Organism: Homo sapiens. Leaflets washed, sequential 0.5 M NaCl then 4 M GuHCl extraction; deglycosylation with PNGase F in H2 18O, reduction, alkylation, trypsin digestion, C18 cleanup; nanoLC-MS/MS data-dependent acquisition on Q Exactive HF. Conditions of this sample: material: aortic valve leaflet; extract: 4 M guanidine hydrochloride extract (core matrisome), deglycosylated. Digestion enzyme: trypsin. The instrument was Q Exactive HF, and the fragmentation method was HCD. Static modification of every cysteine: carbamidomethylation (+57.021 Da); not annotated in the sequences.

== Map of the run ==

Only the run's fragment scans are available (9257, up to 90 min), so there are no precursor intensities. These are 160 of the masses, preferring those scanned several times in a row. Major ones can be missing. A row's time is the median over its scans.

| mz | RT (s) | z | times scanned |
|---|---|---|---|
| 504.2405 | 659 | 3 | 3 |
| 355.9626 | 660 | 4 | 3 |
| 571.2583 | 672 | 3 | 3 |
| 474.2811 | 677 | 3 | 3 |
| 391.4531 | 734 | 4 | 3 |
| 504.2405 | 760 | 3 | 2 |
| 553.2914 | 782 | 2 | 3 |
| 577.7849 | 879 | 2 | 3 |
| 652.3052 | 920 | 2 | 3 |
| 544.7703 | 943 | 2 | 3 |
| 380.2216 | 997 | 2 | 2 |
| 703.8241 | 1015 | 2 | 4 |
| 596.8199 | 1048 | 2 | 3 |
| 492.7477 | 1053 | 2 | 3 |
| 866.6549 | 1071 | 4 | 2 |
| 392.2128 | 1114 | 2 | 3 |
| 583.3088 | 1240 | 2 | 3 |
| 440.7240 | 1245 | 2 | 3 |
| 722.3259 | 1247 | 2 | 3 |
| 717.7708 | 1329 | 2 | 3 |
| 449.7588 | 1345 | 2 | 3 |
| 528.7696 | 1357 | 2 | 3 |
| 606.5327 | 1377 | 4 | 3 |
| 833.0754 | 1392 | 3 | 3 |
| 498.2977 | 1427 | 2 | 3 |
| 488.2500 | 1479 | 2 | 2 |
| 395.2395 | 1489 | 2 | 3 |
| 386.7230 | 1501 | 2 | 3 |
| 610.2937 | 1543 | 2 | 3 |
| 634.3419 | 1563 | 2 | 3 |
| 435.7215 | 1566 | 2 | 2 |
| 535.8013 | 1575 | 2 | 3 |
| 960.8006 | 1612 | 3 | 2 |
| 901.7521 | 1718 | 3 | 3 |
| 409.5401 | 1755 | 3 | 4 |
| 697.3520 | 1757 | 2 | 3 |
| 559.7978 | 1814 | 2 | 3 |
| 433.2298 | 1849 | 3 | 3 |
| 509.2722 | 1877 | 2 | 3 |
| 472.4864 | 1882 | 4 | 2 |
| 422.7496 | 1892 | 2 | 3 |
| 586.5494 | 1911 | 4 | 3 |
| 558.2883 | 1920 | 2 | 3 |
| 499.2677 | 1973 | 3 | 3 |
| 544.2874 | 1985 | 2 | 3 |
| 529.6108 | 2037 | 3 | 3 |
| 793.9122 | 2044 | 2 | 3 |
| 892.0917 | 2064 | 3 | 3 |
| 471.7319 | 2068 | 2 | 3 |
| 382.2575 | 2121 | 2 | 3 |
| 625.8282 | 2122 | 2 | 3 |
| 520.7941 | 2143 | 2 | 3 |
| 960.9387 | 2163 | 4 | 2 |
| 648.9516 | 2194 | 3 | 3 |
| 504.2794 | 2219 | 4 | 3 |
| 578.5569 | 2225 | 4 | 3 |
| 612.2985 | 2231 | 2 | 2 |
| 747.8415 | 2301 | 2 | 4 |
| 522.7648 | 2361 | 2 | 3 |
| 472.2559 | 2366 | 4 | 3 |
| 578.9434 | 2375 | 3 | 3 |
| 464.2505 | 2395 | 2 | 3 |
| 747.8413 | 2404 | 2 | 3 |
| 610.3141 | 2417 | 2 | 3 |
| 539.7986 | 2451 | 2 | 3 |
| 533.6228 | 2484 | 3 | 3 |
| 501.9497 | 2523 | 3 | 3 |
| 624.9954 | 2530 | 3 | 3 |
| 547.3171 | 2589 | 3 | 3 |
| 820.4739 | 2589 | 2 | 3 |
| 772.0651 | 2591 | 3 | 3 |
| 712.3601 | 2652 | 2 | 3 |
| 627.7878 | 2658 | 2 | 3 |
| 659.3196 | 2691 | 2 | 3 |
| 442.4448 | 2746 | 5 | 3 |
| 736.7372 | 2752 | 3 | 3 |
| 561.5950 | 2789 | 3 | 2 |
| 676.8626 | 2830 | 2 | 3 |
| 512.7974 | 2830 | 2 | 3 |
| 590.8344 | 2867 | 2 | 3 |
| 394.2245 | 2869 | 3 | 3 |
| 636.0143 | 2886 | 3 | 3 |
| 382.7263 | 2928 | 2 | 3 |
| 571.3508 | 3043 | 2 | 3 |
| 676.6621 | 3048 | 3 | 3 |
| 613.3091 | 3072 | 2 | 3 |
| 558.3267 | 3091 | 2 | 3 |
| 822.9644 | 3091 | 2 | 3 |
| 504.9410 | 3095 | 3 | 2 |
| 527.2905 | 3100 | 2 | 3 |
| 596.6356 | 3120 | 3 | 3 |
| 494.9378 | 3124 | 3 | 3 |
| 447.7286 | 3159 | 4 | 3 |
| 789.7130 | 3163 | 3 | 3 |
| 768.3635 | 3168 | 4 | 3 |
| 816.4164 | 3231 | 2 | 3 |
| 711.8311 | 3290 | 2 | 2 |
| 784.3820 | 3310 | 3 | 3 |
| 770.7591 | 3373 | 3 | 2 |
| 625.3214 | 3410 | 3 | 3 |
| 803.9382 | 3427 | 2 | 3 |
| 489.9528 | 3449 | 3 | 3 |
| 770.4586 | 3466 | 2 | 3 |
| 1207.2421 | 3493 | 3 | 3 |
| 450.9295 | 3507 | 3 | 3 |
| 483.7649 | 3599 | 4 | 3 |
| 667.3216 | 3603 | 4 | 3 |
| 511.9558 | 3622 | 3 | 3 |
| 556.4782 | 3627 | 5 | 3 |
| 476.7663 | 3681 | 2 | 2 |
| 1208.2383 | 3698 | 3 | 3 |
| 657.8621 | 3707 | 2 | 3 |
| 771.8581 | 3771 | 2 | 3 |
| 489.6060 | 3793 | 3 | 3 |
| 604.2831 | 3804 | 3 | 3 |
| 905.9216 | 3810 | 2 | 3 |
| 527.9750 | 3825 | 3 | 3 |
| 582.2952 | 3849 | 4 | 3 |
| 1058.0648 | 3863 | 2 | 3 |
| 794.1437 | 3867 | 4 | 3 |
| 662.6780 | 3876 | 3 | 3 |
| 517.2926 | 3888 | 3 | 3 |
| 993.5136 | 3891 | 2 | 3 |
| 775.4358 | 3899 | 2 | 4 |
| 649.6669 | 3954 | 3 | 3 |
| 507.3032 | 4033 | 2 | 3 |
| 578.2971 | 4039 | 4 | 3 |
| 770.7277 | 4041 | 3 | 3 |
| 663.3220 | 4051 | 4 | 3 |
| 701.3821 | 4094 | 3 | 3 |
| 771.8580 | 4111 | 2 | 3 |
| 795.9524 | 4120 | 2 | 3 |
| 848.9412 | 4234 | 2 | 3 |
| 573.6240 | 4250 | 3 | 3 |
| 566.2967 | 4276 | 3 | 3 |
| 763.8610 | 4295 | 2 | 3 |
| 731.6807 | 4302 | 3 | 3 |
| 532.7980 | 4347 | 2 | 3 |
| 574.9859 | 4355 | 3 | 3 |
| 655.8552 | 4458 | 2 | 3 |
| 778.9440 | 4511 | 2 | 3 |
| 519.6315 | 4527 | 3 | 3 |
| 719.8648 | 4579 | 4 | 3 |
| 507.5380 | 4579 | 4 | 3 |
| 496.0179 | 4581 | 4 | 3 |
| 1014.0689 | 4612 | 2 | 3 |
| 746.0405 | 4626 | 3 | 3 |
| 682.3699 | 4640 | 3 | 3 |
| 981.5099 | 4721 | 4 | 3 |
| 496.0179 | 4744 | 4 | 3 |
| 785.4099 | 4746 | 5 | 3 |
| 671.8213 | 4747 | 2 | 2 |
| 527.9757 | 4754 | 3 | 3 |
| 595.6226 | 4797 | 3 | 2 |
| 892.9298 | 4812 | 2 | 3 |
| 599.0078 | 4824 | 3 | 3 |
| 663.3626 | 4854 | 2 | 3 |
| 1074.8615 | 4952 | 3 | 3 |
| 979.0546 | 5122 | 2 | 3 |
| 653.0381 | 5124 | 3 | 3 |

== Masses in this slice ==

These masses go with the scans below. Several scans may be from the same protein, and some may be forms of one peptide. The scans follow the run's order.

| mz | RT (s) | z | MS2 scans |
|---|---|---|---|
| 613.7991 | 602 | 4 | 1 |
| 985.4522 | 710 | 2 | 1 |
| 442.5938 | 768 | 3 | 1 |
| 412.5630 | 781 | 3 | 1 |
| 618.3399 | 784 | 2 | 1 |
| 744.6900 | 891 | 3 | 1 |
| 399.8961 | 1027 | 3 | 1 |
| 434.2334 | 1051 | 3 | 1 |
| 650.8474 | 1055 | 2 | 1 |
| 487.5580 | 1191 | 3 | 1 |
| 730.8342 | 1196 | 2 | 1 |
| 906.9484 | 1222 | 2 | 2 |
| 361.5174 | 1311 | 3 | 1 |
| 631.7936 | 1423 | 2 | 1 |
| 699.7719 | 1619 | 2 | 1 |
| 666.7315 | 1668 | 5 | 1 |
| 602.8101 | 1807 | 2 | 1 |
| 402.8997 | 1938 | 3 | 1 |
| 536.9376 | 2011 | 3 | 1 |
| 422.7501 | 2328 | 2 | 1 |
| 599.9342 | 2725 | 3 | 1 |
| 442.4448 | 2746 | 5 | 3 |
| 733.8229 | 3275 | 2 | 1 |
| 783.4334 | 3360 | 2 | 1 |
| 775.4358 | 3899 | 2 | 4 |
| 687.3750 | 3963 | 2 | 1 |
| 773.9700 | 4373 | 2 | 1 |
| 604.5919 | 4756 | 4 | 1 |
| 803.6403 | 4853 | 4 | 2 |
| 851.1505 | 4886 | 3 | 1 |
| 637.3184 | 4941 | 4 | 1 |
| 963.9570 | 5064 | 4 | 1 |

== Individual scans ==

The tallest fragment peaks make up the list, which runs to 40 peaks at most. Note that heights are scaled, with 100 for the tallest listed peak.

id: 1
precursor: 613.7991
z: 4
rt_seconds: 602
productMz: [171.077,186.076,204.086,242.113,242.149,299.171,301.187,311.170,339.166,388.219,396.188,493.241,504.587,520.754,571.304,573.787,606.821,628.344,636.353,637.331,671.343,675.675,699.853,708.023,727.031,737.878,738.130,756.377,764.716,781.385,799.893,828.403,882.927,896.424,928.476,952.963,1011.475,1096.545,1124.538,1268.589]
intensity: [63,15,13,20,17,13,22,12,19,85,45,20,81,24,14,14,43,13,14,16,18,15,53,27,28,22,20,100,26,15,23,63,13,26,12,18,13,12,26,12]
Fragment ions:
y4: 388.219
y10: 928.476
y12^2 +GR: 571.304
y13^2 +A: 606.821
y14^2 +E: 671.343
y15^2 +G: 699.853
y16^2 +P(ox): 756.377
y16^3: 504.587
y17^2 +S: 799.893
y18^2 +G: 828.403
y22^3: 675.675
internal-P(ox)G: 171.077
internal-GP(ox)A: 242.113
internal-P(ox)K: 242.149
internal-GP(ox)K: 299.171
Top candidate: GSP(ox)GP(ox)AGP(ox)KGSP(ox)GEAGRP(ox)GEAGLP(ox)GAK 30%
Source protein: Collagen alpha-1(I) chain (COL1A1, P02452), if the peptide is right

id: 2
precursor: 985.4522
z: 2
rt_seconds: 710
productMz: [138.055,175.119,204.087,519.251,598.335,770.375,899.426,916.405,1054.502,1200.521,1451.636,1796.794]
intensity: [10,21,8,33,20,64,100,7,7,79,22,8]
Fragment ions:
y1 +R: 175.119
y4 +SQE: 519.251
y8: 916.405
y11 +P(ox)GN: 1200.521
y17^2: 899.426
b6: 598.335
b8 +GD: 770.375
b11 +P(ox)GN: 1054.502
b15: 1451.636
Top candidate: GDVGIRGDP(ox)GNPGQDSQER 35%
Source protein: Collagen alpha-3(VI) chain (COL6A3, P12111), if the peptide is right

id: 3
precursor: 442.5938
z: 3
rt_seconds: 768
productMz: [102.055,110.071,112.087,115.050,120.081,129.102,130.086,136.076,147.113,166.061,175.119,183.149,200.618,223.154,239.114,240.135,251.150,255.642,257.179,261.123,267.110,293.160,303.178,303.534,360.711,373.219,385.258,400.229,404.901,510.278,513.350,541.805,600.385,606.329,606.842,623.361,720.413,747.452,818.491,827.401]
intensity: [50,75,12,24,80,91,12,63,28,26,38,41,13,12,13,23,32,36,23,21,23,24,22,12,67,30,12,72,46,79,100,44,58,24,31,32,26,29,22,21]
Fragment ions:
y1 +K: 147.113
y4 +PLR: 513.350
y4^2: 257.179
y5 +S: 600.385
y6 +F: 747.452
y7 +A: 818.491
y10^2 +HEK: 606.842
y10^3: 404.901
b2 +IH: 251.150
y1-H2O: 129.102
y1-NH3: 130.086
a2: 223.154
immonium E: 102.055
immonium H: 110.071
immonium R-NH3: 112.087
immonium F: 120.081
Top candidate: IHEKAFSPLRK 99%
Source protein: Biglycan (BGN, P21810)
Another precursor seems to contribute: YPIHTPR, charge 2, m/z 442.24; its peaks: y1 175.119, b2 261.123, y3 373.219, y4 510.278, y5 623.361, y6 720.413

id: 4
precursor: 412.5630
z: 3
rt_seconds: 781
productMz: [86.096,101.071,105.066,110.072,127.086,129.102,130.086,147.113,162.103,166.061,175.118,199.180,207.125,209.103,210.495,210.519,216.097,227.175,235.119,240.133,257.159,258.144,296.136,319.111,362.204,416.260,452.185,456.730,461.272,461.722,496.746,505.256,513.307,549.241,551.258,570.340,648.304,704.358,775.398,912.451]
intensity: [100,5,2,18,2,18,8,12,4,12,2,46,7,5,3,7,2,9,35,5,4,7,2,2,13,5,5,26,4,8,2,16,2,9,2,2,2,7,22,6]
Fragment ions:
y1 +K: 147.113
y3 +SQ: 362.204
y4 +V: 461.272
y6 +NE: 704.358
y8 +HA: 912.451
y8^2: 456.730
y9^2 +P: 505.256
b2 +LL: 227.175
y1-H2O: 129.102
y1-NH3: 130.086
y2-H2O: 257.159
y2-NH3: 258.144
y9-NH3^2: 496.746
a2: 199.180
internal-PH-CO: 207.125
internal-HA: 209.103
internal-SQ: 216.097
internal-PH: 235.119
internal-HANE: 452.185
internal-PHANE: 549.241
immonium L/I: 86.096
immonium Q: 101.071
immonium H: 110.072
Top candidate: LLPHANEVSQK 99%
Source protein: Apolipoprotein A-IV (APOA4, P06727)

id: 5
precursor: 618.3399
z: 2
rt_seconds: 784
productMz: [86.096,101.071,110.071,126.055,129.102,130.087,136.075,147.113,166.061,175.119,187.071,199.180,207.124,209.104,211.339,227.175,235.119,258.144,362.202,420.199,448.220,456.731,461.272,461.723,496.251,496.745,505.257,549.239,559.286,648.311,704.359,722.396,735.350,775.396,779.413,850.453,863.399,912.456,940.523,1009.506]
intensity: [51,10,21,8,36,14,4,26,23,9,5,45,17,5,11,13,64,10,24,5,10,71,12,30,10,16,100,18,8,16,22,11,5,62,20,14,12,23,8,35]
The same neutral mass as scan 4, at another charge and at about the same time. The peaks in common include that scan's b2, y1, y3, y4, y6, y8, y8^2 and y9^2.
Fragment ions:
y1 +K: 147.113
y3 +SQ: 362.202
y4 +V: 461.272
y6 +NE: 704.359
y8 +HA: 912.456
y8^2: 456.731
y9 +P: 1009.506
y9^2: 505.257
b2 +LL: 227.175
y1-H2O: 129.102
y1-NH3: 130.087
y2-NH3: 258.144
y8-NH3^2: 448.220
y9-H2O^2: 496.251
y9-NH3^2: 496.745
a2: 199.180
internal-PH-CO: 207.124
internal-HA: 209.104
internal-PH: 235.119
internal-PHAN: 420.199
internal-PHANE: 549.239
internal-PHANEV: 648.311
immonium L/I: 86.096
immonium Q: 101.071
immonium H: 110.071
Top candidate: LLPHANEVSQK 99%
Source protein: Apolipoprotein A-IV (APOA4, P06727)

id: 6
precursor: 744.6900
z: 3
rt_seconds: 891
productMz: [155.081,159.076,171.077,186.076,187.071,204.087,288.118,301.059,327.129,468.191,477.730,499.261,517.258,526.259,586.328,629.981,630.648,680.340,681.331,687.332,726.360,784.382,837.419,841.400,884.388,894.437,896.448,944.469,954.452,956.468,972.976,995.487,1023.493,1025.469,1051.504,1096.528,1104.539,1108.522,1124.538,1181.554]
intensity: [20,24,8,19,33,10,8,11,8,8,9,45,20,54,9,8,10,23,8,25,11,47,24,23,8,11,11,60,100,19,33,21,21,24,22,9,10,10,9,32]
Fragment ions: none made
Top candidate: no confident match

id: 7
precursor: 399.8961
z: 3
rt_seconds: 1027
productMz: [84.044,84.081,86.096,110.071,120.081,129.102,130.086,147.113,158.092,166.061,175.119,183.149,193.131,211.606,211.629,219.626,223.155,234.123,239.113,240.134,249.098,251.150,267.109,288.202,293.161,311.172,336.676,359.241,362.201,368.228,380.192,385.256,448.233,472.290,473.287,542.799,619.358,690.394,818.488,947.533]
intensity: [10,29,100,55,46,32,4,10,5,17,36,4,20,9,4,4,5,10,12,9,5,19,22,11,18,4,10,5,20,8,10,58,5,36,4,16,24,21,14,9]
Relative to scan 3, this peptide measures about 128.09 Da lighter. The peaks in common include that scan's b2. Shifted by that mass, divided by the ion's charge: scan 3's y4 to 385.256 (y3 here), y4^2 to 193.131 (y3^2 here), y5 to 472.290 (y4 here), y6 to 619.358 (y5 here), y7 to 690.394 (y6 here).
Fragment ions:
y1 +R: 175.119
y2 +L: 288.202
y3 +P: 385.256
y3^2: 193.131
y4 +S: 472.290
y5 +F: 619.358
y6 +A: 690.394
y7 +K: 818.488
y8 +E: 947.533
y9^2 +H: 542.799
y9^3: 362.201
b2 +IH: 251.150
b3 +E: 380.192
y1-NH3: 158.092
y3-NH3: 368.228
a2: 223.155
internal-HE-CO: 239.113
internal-HE-H2O: 249.098
internal-HE: 267.109
immonium E-H2O: 84.044
immonium K-NH3: 84.081
immonium L/I: 86.096
immonium H: 110.071
immonium F: 120.081
Top candidate: IHEKAFSPLR 99%
Source protein: Biglycan (BGN, P21810)

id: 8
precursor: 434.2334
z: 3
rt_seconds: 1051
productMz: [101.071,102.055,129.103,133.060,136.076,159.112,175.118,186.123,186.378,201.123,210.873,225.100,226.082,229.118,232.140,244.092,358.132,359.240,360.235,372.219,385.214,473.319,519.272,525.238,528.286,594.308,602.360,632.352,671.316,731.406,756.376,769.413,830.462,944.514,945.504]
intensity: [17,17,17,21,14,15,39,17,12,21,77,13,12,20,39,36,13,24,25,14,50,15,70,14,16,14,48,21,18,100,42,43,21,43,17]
Fragment ions:
y1 +R: 175.118
y2 +G: 232.140
y3 +K: 360.235
y4 +L: 473.319
y5 +E: 602.360
y6 +E: 731.406
y7 +V: 830.462
y8 +N: 944.514
y10^2 +DQ: 594.308
b2 +ID: 229.118
a2: 201.123
internal-KG: 186.123
internal-DQ: 244.092
internal-DQN: 358.132
immonium Q: 101.071
immonium E: 102.055
Top candidate: IDQNVEELKGR 99%
Source protein: Apolipoprotein A-IV (APOA4, P06727)

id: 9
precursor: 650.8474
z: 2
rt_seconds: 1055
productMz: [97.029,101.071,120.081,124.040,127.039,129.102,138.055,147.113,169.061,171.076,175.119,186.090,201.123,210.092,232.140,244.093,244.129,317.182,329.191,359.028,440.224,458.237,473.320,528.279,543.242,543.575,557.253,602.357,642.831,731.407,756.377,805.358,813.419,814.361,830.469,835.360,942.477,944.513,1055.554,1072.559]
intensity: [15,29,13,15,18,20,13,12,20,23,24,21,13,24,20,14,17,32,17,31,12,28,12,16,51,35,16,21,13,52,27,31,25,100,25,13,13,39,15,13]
Same neutral mass as scan 8, in a different charge state and at about the same time. Recurring here: that scan's y1, y2, y4, y5, y6, y7 and y8.
Fragment ions:
y1 +R: 175.119
y2 +G: 232.140
y4 +LK: 473.320
y5 +E: 602.357
y6 +E: 731.407
y7 +V: 830.469
y8 +N: 944.513
y9 +Q: 1072.559
y9-NH3: 1055.554
y9-NH3^2: 528.279
a2: 201.123
immonium Q: 101.071
Top candidate: IDQNVEELKGR 99%
Source protein: Apolipoprotein A-IV (APOA4, P06727)

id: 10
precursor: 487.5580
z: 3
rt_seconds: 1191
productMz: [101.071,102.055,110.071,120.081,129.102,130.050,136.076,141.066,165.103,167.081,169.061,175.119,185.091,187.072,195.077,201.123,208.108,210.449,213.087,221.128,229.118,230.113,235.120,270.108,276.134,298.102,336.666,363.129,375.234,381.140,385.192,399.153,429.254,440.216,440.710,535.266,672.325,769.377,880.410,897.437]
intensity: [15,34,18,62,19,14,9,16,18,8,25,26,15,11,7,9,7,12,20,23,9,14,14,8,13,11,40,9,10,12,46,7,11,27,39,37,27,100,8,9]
Fragment ions:
y1 +R: 175.119
y3 +SI: 375.234
y4 +C: 535.266
y5 +H: 672.325
y5^2: 336.666
y6 +P: 769.377
y6^2: 385.192
y7 +Q: 897.437
b2 +EG: 187.072
y7-NH3: 880.410
y7-H2O^2: 440.216
y7-NH3^2: 440.710
b2-H2O: 169.061
b3-H2O: 298.102
b4-H2O: 399.153
a1: 102.055
internal-SI: 201.123
internal-PH: 235.120
internal-FQ: 276.134
immonium Q: 101.071
immonium H: 110.071
immonium F: 120.081
Top candidate: EGETFQPHCSIR 99%
Source protein: CCN family member 5 (CCN5, O76076)

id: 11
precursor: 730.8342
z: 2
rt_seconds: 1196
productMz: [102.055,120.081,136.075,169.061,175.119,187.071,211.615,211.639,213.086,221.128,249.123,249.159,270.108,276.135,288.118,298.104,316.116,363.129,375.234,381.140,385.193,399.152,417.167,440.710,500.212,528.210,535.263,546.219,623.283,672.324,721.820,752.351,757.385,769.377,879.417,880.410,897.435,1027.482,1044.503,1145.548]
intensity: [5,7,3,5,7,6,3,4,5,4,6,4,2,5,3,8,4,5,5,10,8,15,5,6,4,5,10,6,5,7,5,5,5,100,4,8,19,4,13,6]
The same neutral mass as scan 10, in a different charge state and at about the same time. Recurring here: that scan's b2, y1, y3, y4, y5, y6, y6^2 and y7.
Fragment ions:
y1 +R: 175.119
y3 +SI: 375.234
y4 +C: 535.263
y5 +H: 672.324
y6 +P: 769.377
y6^2: 385.193
y7 +Q: 897.435
y8 +F: 1044.503
y9 +T: 1145.548
b2 +EG: 187.071
b3 +E: 316.116
y6-NH3: 752.351
y7-H2O: 879.417
y7-NH3: 880.410
y7-NH3^2: 440.710
y8-NH3: 1027.482
b2-H2O: 169.061
b3-H2O: 298.104
b4-H2O: 399.152
b5-H2O: 546.219
a1: 102.055
a3: 288.118
internal-TF-CO: 221.128
internal-TF: 249.123
internal-FQ: 276.135
immonium F: 120.081
Top candidate: EGETFQPHCSIR 99%
Source protein: CCN family member 5 (CCN5, O76076)

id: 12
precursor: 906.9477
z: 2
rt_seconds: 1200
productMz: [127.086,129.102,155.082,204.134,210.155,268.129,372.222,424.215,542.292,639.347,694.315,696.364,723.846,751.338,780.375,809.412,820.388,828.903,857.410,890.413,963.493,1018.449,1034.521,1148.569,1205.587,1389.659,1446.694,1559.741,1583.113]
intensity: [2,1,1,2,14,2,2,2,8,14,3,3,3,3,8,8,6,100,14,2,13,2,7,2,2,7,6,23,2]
Fragment ions:
b8: 963.493
Top candidate: YDNLSRTIM(ox)ASIQER 60%
Source protein: Palmitoyltransferase ZDHHC8 (ZDHHC8, Q9ULC8), if the peptide is right

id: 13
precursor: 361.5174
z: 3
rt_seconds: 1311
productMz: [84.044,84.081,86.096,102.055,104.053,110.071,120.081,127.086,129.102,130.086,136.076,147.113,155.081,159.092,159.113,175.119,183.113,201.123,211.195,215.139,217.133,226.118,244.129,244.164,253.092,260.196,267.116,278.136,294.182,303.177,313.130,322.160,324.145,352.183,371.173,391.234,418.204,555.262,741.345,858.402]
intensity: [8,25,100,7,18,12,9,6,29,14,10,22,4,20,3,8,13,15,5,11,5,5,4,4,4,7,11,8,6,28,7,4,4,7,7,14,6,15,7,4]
Fragment ions:
y1 +R: 175.119
y2 +Q: 303.177
y3 +D: 418.204
y4 +H: 555.262
y4^2: 278.136
y5 +W: 741.345
y5^2: 371.173
a2: 215.139
internal-HD: 253.092
internal-WH: 324.145
immonium E-H2O: 84.044
immonium L/I: 86.096
immonium E: 102.055
immonium H: 110.071
immonium W: 159.092
Top candidate: LEVWHDQR 99%
Source protein: Soluble scavenger receptor cysteine-rich domain-containing protein SSC5D (SSC5D, A1L4H1)

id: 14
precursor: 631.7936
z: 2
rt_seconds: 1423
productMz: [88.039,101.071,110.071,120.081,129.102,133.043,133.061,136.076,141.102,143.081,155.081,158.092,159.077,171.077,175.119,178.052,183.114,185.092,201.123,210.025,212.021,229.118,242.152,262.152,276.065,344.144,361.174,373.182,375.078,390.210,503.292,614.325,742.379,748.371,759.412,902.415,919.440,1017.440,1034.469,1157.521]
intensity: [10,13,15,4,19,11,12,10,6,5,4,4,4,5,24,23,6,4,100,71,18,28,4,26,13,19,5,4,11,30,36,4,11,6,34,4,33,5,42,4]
Fragment ions:
y1 +R: 175.119
y2 +S: 262.152
y3 +Q: 390.210
y4 +L: 503.292
y6 +QQ: 759.412
y7 +C: 919.440
y8 +D: 1034.469
b2 +DL: 229.118
b3 +D: 344.144
y1-NH3: 158.092
y3-NH3: 373.182
y5-NH3: 614.325
y6-NH3: 742.379
y7-NH3: 902.415
y8-NH3: 1017.440
a1: 88.039
a2: 201.123
internal-QL: 242.152
internal-DC: 276.065
immonium Q: 101.071
immonium C(cam): 133.043
Top candidate: DLDCQQLQSR 99%
Source protein: Early endosome antigen 1 (EEA1, Q15075)

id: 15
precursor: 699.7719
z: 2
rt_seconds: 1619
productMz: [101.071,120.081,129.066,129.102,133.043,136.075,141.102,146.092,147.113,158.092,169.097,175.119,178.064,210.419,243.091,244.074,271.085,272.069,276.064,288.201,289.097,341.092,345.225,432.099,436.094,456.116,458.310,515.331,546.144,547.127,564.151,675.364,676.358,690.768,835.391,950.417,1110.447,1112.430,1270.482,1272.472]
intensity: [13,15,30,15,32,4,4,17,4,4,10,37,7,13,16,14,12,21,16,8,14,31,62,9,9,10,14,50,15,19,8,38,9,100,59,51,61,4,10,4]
Fragment ions:
y1 +R: 175.119
y2 +L: 288.201
y3 +G: 345.225
y4 +L: 458.310
y5 +G: 515.331
y6 +C: 675.364
y7 +C: 835.391
y8 +D: 950.417
y9 +C: 1110.447
y10 +C: 1270.482
b2 +QC: 289.097
b4 +CD: 564.151
y1-NH3: 158.092
b2-H2O: 271.085
b2-NH3: 272.069
b3-NH3: 432.099
b4-H2O: 546.144
b4-NH3: 547.127
a1: 101.071
precursor-H2O^2: 690.768
internal-CD: 276.064
internal-CCD: 436.094
immonium C(cam): 133.043
Top candidate: QCCDCCGLGLR 99%
Source protein: Fibulin-2 (FBLN2, P98095)

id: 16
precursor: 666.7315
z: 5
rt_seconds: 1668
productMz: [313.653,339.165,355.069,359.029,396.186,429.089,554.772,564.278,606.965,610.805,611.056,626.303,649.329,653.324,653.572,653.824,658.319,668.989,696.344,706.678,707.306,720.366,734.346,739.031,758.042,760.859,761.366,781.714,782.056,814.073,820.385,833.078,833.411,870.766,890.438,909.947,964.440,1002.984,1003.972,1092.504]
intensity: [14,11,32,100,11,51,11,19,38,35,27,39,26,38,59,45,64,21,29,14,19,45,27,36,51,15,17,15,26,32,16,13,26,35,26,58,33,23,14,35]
Fragment ions:
y6: 626.303
y6^2: 313.653
y14^2: 696.344
y15^2 +E: 760.859
y18^2 +P(ox)GK: 909.947
y18^3: 606.965
y20^2 +GE: 1002.984
y20^3: 668.989
y21^3 +L: 706.678
y22^3 +P: 739.031
y23^3 +G: 758.042
y24^3 +A: 781.714
y25^3 +P: 814.073
y26^3 +G: 833.078
y27^3 +P(ox): 870.766
b8: 649.329
b9 +A: 720.366
b10 +P(ox): 833.411
b11 +G: 890.438
internal-P(ox)GPA: 339.165
internal-P(ox)GPAG: 396.186
y15^2+i: 761.366
Top candidate: VGPP(ox)GPAGAP(ox)GPAGPLGEP(ox)GKEGPP(ox)GLRGDP(ox)GSHGR 35%
Source protein: Collagen alpha-2(V) chain (COL5A2, P05997), if the peptide is right

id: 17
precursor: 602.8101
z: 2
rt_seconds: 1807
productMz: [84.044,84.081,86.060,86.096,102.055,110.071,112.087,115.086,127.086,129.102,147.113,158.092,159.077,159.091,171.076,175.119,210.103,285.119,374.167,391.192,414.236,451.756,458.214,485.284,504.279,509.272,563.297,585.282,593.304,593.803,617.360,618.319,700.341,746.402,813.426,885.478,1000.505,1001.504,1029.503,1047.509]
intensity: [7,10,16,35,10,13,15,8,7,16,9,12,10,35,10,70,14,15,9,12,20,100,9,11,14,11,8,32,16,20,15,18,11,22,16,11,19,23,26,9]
Fragment ions:
y1 +R: 175.119
y3 +SE: 391.192
y4 +I: 504.279
y5 +L: 617.360
y6 +E: 746.402
y7^2 +R: 451.756
y8^2 +D: 509.272
b3 +WDR: 458.214
b5 +EL: 700.341
b6 +I: 813.426
b8 +SE: 1029.503
y1-NH3: 158.092
y3-NH3: 374.167
y7-NH3: 885.478
y8-NH3: 1000.505
a8: 1001.504
precursor-H2O^2: 593.304
immonium E-H2O: 84.044
immonium L/I: 86.096
immonium E: 102.055
immonium R-NH3: 112.087
immonium W: 159.091
precursor-H2O^2+i: 593.803
Top candidate: WDRELISER with an M+1 precursor 90%
Source protein: Hemopexin (HPX, P02790)

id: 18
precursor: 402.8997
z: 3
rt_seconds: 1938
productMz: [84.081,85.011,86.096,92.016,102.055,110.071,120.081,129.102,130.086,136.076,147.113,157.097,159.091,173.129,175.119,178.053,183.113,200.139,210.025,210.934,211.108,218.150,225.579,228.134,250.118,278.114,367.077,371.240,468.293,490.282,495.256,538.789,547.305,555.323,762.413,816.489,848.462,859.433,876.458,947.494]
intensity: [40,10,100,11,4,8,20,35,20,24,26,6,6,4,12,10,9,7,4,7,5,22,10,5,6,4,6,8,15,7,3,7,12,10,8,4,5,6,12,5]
Fragment ions:
y1 +K: 147.113
y2 +A: 218.150
y5 +ISE: 547.305
y7 +LR: 816.489
y8^2 +Y: 490.282
b2 +LN: 228.134
y1-H2O: 129.102
y1-NH3: 130.086
y9-NH3^2: 538.789
b2-NH3: 211.108
a2: 200.139
internal-NY-CO: 250.118
internal-NY: 278.114
immonium K-NH3: 84.081
immonium L/I: 86.096
immonium E: 102.055
immonium Y: 136.076
Top candidate: LNYLRISEAK 99%
Source protein: Biglycan (BGN, P21810)

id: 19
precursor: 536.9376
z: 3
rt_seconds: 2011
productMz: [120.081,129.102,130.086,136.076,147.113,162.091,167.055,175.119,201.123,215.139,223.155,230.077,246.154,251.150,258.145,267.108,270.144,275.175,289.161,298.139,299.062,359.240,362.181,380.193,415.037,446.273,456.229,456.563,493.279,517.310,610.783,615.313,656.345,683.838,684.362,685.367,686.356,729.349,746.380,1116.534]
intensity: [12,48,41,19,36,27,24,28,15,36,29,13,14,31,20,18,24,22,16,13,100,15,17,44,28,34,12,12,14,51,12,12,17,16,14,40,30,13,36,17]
Fragment ions:
y1 +K: 147.113
y2 +E(na): 298.139
y9: 1116.534
y10^2 +L: 615.313
y11^2 +H: 683.838
y11^3: 456.229
b3 +LEH: 380.193
b4 +L: 493.279
b5 +Y: 656.345
y1-H2O: 129.102
y1-NH3: 130.086
b3-H2O: 362.181
a2: 215.139
immonium Y: 136.076
y11^3+i: 456.563
Top candidate: LEHLYLNNNSIEK plus a sodium ion in place of a proton (+21.982 Da), site not determined 90%
Source protein: Prolargin (PRELP, P51888)

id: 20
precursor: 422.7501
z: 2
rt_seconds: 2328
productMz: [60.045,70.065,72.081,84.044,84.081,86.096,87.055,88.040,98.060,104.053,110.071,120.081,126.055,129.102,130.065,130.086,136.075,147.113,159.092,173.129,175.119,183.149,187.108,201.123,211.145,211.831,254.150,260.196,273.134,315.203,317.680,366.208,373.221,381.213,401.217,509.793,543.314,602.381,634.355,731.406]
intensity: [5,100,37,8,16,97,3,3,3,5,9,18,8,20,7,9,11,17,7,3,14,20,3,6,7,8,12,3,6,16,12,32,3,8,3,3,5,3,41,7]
Fragment ions:
y1 +K: 147.113
y3 +FS: 381.213
y6 +PGV: 634.355
y6^2: 317.680
y7 +P: 731.406
y7^2: 366.208
b2 +IP: 211.145
y1-H2O: 129.102
y1-NH3: 130.086
a2: 183.149
internal-PGV: 254.150
internal-PGVF: 401.217
immonium S: 60.045
immonium P: 70.065
immonium V: 72.081
immonium K-NH3: 84.081
immonium L/I: 86.096
immonium F: 120.081
Top candidate: IPPGVFSK 90%
Source protein: Prolargin (PRELP, P51888)

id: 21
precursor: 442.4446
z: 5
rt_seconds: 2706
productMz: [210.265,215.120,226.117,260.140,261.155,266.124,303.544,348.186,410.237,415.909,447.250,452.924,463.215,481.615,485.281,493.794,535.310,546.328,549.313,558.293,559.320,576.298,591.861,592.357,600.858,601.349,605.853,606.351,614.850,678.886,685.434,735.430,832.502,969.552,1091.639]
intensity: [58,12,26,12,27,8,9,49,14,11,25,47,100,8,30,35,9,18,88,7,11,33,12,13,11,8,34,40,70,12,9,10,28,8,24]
Fragment ions:
y2 +NK: 261.155
y3 +S: 348.186
y4 +D: 463.215
y5 +L: 576.298
b2 +KM: 260.140
b10: 1091.639
b10^2: 546.328
b11^2 +H: 614.850
b11^3: 410.237
b12^2 +Q: 678.886
b12^3: 452.924
b13^2 +L: 735.430
y5-H2O: 558.293
b11-H2O^2: 605.853
b11-NH3^2: 606.351
internal-HQ: 266.124
Top candidate: KMPPRVPTAIHQLYLDSNK 99%
Source protein: Prolargin (PRELP, P51888)

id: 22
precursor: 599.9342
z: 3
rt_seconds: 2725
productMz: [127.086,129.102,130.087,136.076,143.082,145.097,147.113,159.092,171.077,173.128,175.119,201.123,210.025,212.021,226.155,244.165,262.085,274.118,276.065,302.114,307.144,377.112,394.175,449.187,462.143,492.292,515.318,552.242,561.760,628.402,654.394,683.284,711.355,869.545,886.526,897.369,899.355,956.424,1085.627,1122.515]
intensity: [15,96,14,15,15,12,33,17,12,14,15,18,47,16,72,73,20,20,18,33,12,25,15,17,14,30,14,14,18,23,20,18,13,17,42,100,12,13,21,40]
Fragment ions:
y1 +K: 147.113
y2 +C: 307.144
y3 +S: 394.175
y5 +SA: 552.242
y6 +M: 683.284
b2 +TC: 262.085
b3 +D: 377.112
y1-H2O: 129.102
y1-NH3: 130.087
immonium W: 159.092
Top candidate: TCDWLPKPN(deam)MSASCK with an M+2 precursor 80% / TCDWLPKPNMSASCK with an M+3 precursor 5%
Either deamidation, or the instrument picked a heavier isotope.
Source protein: Prosaposin (PSAP, P07602)

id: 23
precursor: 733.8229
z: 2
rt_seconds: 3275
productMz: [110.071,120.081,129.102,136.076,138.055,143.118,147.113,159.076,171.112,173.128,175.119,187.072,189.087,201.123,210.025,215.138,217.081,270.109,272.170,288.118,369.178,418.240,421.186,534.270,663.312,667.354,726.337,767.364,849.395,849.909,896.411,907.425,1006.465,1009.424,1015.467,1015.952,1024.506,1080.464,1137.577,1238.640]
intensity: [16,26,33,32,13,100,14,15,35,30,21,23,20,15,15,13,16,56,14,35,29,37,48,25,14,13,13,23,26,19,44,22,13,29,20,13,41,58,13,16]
Fragment ions:
y1 +K: 147.113
y4 +GCG: 421.186
y5 +L: 534.270
y6 +E: 663.312
y7 +W: 849.395
y8 +C: 1009.424
y9 +A: 1080.464
b2 +DA: 187.072
b3 +T: 288.118
y1-H2O: 129.102
b3-H2O: 270.109
b4-H2O: 369.178
a2: 159.076
Top candidate: DATVACWELGCGK 99%
Source protein: Soluble scavenger receptor cysteine-rich domain-containing protein SSC5D (SSC5D, A1L4H1)
Another precursor seems to contribute: GLSEDTTEETLKESFDGSVR, charge 3, m/z 734.01; its peaks: b2 171.112, y1 175.119, y4 418.240, y7 767.364, y8 896.411, y9 1024.506, y11 1238.640

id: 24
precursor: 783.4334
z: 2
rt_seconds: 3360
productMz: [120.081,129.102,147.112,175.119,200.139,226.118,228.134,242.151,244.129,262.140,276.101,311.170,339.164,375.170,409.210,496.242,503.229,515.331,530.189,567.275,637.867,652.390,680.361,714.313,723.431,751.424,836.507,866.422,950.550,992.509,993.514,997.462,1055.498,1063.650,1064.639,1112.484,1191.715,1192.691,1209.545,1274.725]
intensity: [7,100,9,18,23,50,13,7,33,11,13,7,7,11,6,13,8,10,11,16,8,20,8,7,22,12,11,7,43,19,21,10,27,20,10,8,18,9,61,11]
Fragment ions:
y1 +R: 175.119
y4 +NIL: 515.331
y5 +H: 652.390
y6 +A: 723.431
y7 +L: 836.507
y8 +N: 950.550
y9 +L: 1063.650
y10 +Q: 1191.715
b2 +NL: 228.134
b3 +M(ox): 375.170
b4 +Q: 503.229
b3-CH4SO: 311.170
a2: 200.139
Top candidate: NLM(ox)QLNLAHNILR 99%
Source protein: Prolargin (PRELP, P51888)

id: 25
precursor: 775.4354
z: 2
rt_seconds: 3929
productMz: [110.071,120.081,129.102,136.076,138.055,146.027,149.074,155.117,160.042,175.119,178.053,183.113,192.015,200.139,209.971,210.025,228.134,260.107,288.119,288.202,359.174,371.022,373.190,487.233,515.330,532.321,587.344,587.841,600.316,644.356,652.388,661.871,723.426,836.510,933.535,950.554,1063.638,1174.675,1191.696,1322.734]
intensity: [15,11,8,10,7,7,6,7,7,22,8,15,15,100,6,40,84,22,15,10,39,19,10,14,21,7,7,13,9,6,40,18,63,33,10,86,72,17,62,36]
Relative to scan 24, this peptide measures about 16.00 Da lighter. Shared peaks include that scan's y1, y4, y5, y6, y7, y8, y9 and y10. Shifted by that mass: scan 24's b3 to 359.174, b4 to 487.233.
Fragment ions:
y1 +R: 175.119
y2 +L: 288.202
y4 +NI: 515.330
y5 +H: 652.388
y6 +A: 723.426
y7 +L: 836.510
y8 +N: 950.554
y9 +L: 1063.638
y9^2: 532.321
y10 +Q: 1191.696
y11 +M: 1322.734
y11^2: 661.871
b2 +NL: 228.134
b3 +M: 359.174
b4 +Q: 487.233
b5 +L: 600.316
y8-NH3: 933.535
y10-NH3: 1174.675
y10-NH3^2: 587.841
a2: 200.139
internal-MQ: 260.107
internal-LMQ: 373.190
immonium H: 110.071
Top candidate: NLMQLNLAHNILR 99%
Source protein: Prolargin (PRELP, P51888)

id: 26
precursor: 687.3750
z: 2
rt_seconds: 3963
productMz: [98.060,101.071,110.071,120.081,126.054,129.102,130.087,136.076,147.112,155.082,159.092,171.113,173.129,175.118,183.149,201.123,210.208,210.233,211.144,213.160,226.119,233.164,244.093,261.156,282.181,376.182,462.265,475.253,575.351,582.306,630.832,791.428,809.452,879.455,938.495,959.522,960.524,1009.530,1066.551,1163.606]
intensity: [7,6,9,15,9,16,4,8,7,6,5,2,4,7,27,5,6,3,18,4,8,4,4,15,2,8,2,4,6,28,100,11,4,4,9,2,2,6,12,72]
Fragment ions:
y1 +R: 175.118
y4 +SSL: 462.265
y5 +L: 575.351
y7 +SE: 791.428
y8 +F: 938.495
y9 +A: 1009.530
y10 +G: 1066.551
y11 +P: 1163.606
y11^2: 582.306
y12^2 +P: 630.832
b2 +IP: 211.144
a2: 183.149
internal-PG: 155.082
internal-LS-CO: 173.129
internal-LS: 201.123
internal-PGA: 226.119
immonium F: 120.081
Top candidate: IPPGAFSELSSLR 99%
Source protein: Podocan (PODN, Q7Z5L7)

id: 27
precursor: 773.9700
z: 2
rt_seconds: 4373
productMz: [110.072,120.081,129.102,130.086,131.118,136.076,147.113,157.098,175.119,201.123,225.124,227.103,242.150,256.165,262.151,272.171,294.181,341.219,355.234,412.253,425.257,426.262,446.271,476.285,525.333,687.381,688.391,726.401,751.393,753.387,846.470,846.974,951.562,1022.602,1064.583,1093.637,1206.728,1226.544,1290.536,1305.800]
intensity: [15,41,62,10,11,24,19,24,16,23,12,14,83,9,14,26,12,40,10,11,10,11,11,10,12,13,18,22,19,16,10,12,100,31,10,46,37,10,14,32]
Fragment ions:
y1 +R: 175.119
y8: 951.562
y8^2: 476.285
y9 +A: 1022.602
y10 +A: 1093.637
y11 +I: 1206.728
y12 +V: 1305.800
b2 +IQ: 242.150
b3 +V: 341.219
b2-NH3: 225.124
internal-IAA: 256.165
internal-PPV: 294.181
internal-VIAA: 355.234
internal-QVIA: 412.253
Top candidate: IQVIAAPPVILEQR 90%
Source protein: Immunoglobulin superfamily member 10 (IGSF10, Q6WRI0)

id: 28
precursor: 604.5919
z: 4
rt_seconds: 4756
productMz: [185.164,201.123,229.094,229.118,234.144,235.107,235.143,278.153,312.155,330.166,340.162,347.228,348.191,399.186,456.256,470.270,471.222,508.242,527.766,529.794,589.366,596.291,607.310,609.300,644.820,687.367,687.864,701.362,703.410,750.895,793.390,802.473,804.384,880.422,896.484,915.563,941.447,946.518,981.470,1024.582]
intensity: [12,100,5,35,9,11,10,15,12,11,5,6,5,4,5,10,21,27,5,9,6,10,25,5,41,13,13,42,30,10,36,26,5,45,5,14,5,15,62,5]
Fragment ions:
y2 +SK: 234.144
y3 +I: 347.228
y5 +NK: 589.366
y6 +N: 703.410
y6^3: 235.143
y7 +V: 802.473
y8 +L: 915.563
b7: 804.384
b8 +H: 941.447
b8^2: 471.222
b9^2 +L: 527.766
b10^2 +Y: 609.300
b11^2 +A: 644.820
b12^2 +L: 701.362
b13^2 +V: 750.895
internal-LYA: 348.191
internal-VNNK: 456.256
internal-NNKI: 470.270
Top candidate: DDFKGLQHLYALVLVNNKISK 99%
Source protein: Biglycan (BGN, P21810)
Another precursor seems to contribute: DLTSWVTEMK, charge 2, m/z 605.29; its peaks: b2 229.118, y2 278.153, b3 330.166, y4 508.242, y5 607.310, y6 793.390, y7 880.422, y8 981.470

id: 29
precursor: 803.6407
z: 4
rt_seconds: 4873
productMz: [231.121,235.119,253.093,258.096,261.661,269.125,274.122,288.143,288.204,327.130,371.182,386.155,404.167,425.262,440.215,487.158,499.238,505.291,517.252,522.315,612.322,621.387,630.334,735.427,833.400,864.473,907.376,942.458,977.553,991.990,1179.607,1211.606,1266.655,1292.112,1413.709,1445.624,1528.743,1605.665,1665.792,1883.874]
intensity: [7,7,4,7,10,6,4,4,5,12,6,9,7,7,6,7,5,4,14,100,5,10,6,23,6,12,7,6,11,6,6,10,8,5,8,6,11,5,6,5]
Fragment ions:
y2 +LR: 288.204
y3 +H: 425.262
y4 +P: 522.315
y4^2: 261.661
y5 +V: 621.387
y6 +N: 735.427
y7 +E: 864.473
y8 +L: 977.553
y10 +SD: 1179.607
y11 +S: 1266.655
y12 +F: 1413.709
y13 +D: 1528.743
y14 +H: 1665.792
y14^2: 833.400
y16 +AF: 1883.874
y16^2: 942.458
y17^2 +V: 991.990
y21^2: 1211.606
y4-NH3: 505.291
internal-PH: 235.119
internal-HD: 253.093
internal-IC: 274.122
internal-PND: 327.130
internal-PNDL: 440.215
internal-CPND: 487.158
Top candidate: IN(deam)GTQICPNDLVAFHDFSSDLENVPHLR with an M+2 precursor 70% / INGTQICPN(deam)DLVAFHDFSSDLENVPHLR with an M+2 precursor 10% / INGTQICPNDLVAFHDFSSDLENVPHLR with an M+3 precursor 5%
Either deamidation, or the instrument picked a heavier isotope.
Source protein: Prolargin (PRELP, P51888)

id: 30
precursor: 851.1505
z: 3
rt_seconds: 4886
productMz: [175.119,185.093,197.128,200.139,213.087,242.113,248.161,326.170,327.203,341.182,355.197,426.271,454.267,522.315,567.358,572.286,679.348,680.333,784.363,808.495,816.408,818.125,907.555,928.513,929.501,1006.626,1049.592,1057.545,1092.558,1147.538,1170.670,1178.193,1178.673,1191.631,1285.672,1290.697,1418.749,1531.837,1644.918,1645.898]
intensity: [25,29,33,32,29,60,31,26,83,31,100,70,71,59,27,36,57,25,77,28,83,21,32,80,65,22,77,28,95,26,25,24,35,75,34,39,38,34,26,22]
Fragment ions:
y2 +TK: 248.161
b2 +VP: 197.128
b4 +SG: 341.182
b5 +L: 454.267
a5: 426.271
Top candidate: VPSGLPDLKLLQVVYLHSNN(deam)ITK with an M+2 precursor 25% / VPSGLPDLKLLQVVYLHSN(deam)NITK with an M+2 precursor 20% / VPSGLPDLKLLQ(deam)VVYLHSNNITK with an M+2 precursor 10% / VPSGLPDLKLLQVVYLHSNNITK with an M+3 precursor 5%
Either deamidation, or the instrument picked a heavier isotope.
Source protein: Biglycan (BGN, P21810), if the peptide is right

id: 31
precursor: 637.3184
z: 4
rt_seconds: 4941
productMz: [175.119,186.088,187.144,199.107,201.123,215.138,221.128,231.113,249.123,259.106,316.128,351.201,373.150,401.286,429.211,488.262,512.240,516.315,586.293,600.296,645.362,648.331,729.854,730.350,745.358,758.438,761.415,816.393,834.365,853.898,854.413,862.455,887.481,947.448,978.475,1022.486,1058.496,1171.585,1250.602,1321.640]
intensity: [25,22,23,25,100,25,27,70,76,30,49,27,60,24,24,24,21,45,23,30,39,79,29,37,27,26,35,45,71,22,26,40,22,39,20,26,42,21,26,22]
Fragment ions:
y3 +FGK: 351.201
y4 +H: 488.262
y6 +QE: 745.358
y6^3: 249.123
y7 +A: 816.393
y9 +NQ: 1058.496
y10 +L: 1171.585
y10^2: 586.293
b8: 834.365
b9 +I: 947.448
internal-IWE: 429.211
Top candidate: SM(ox)GGKEDLIWELLNQAQEHFGK 90%
Source protein: Serotransferrin (TF, P02787)

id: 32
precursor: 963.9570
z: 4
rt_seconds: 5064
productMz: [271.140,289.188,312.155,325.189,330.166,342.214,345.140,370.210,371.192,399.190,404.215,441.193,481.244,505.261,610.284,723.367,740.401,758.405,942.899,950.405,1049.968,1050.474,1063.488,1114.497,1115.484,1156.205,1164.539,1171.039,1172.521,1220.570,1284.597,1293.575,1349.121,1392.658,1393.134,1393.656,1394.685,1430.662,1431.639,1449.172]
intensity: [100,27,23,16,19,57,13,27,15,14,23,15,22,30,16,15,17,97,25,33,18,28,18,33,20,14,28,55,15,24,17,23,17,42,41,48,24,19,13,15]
Fragment ions: none made
Top candidate: unidentified

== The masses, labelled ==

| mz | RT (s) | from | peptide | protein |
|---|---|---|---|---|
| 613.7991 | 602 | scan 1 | GSP(ox)GP(ox)AGP(ox)KGSP(ox)GEAGRP(ox)GEAGLP(ox)GAK (only a guess) | COL1A1, if the peptide is right |
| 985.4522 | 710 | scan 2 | GDVGIRGDP(ox)GNPGQDSQER (only a guess) | COL6A3, if the peptide is right |
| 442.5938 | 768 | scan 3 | IHEKAFSPLRK | BGN |
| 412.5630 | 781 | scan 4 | LLPHANEVSQK | APOA4 |
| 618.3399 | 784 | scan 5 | LLPHANEVSQK | APOA4 |
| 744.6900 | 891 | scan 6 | no label | - |
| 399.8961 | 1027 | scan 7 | IHEKAFSPLR | BGN |
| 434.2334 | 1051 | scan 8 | IDQNVEELKGR | APOA4 |
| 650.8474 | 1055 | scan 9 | IDQNVEELKGR | APOA4 |
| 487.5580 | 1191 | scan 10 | EGETFQPHCSIR | CCN5 |
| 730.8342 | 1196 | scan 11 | EGETFQPHCSIR | CCN5 |
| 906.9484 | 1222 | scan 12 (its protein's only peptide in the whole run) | YDNLSRTIM(ox)ASIQER (uncertain) | ZDHHC8, if the peptide is right (rests on one peptide) |
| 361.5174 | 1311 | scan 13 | LEVWHDQR | SSC5D |
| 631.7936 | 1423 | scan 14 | DLDCQQLQSR | EEA1 |
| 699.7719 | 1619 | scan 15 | QCCDCCGLGLR | FBLN2 |
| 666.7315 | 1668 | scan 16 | VGPP(ox)GPAGAP(ox)GPAGPLGEP(ox)GKEGPP(ox)GLRGDP(ox)GSHGR (only a guess) | COL5A2, if the peptide is right |
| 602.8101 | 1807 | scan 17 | WDRELISER with an M+1 precursor | HPX |
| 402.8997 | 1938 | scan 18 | LNYLRISEAK | BGN |
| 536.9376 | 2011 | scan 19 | LEHLYLNNNSIEK and a sodium ion in place of a proton (+21.982 Da), position not fixed by the fragments | PRELP |
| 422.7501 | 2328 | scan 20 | IPPGVFSK | PRELP |
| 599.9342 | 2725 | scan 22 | TCDWLPKPN(deam)MSASCK with an M+2 precursor (uncertain) | PSAP |
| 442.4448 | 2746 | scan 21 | KMPPRVPTAIHQLYLDSNK | PRELP |
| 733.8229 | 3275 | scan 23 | DATVACWELGCGK | SSC5D |
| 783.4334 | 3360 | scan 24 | NLM(ox)QLNLAHNILR | PRELP |
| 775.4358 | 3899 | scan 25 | NLMQLNLAHNILR | PRELP |
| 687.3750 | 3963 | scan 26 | IPPGAFSELSSLR | PODN |
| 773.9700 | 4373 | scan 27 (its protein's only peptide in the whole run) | IQVIAAPPVILEQR | IGSF10 (rests on one peptide) |
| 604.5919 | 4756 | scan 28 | DDFKGLQHLYALVLVNNKISK | BGN |
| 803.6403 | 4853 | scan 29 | IN(deam)GTQICPNDLVAFHDFSSDLENVPHLR with an M+2 precursor (uncertain) | PRELP |
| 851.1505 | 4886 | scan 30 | VPSGLPDLKLLQVVYLHSNN(deam)ITK with an M+2 precursor (only a guess) | BGN, if the peptide is right |
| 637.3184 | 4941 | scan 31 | SM(ox)GGKEDLIWELLNQAQEHFGK | TF |
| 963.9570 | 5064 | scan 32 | no label | - |

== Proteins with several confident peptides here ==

- Scans 3, 7, 18 and 28: 4 peptides of Biglycan (BGN, P21810). These scans cover residues 108-139 and 210-219 of its 368 residues. Scan 30 may belong here too.
- Scans 4, 5, 8 and 9: 2 peptides of Apolipoprotein A-IV (APOA4, P06727). These scans cover residues 113-123 and 190-200 of its 396 residues.
- Scans 13 and 23: 2 peptides of Soluble scavenger receptor cysteine-rich domain-containing protein SSC5D (SSC5D, A1L4H1). These scans cover residues 480-487 and 805-817 of its 1573 residues.
- Scans 19, 20, 21, 24, 25 and 29: 5 peptides of Prolargin (PRELP, P51888). These scans cover residues 186-193, 222-253 and 313-353 of its 382 residues.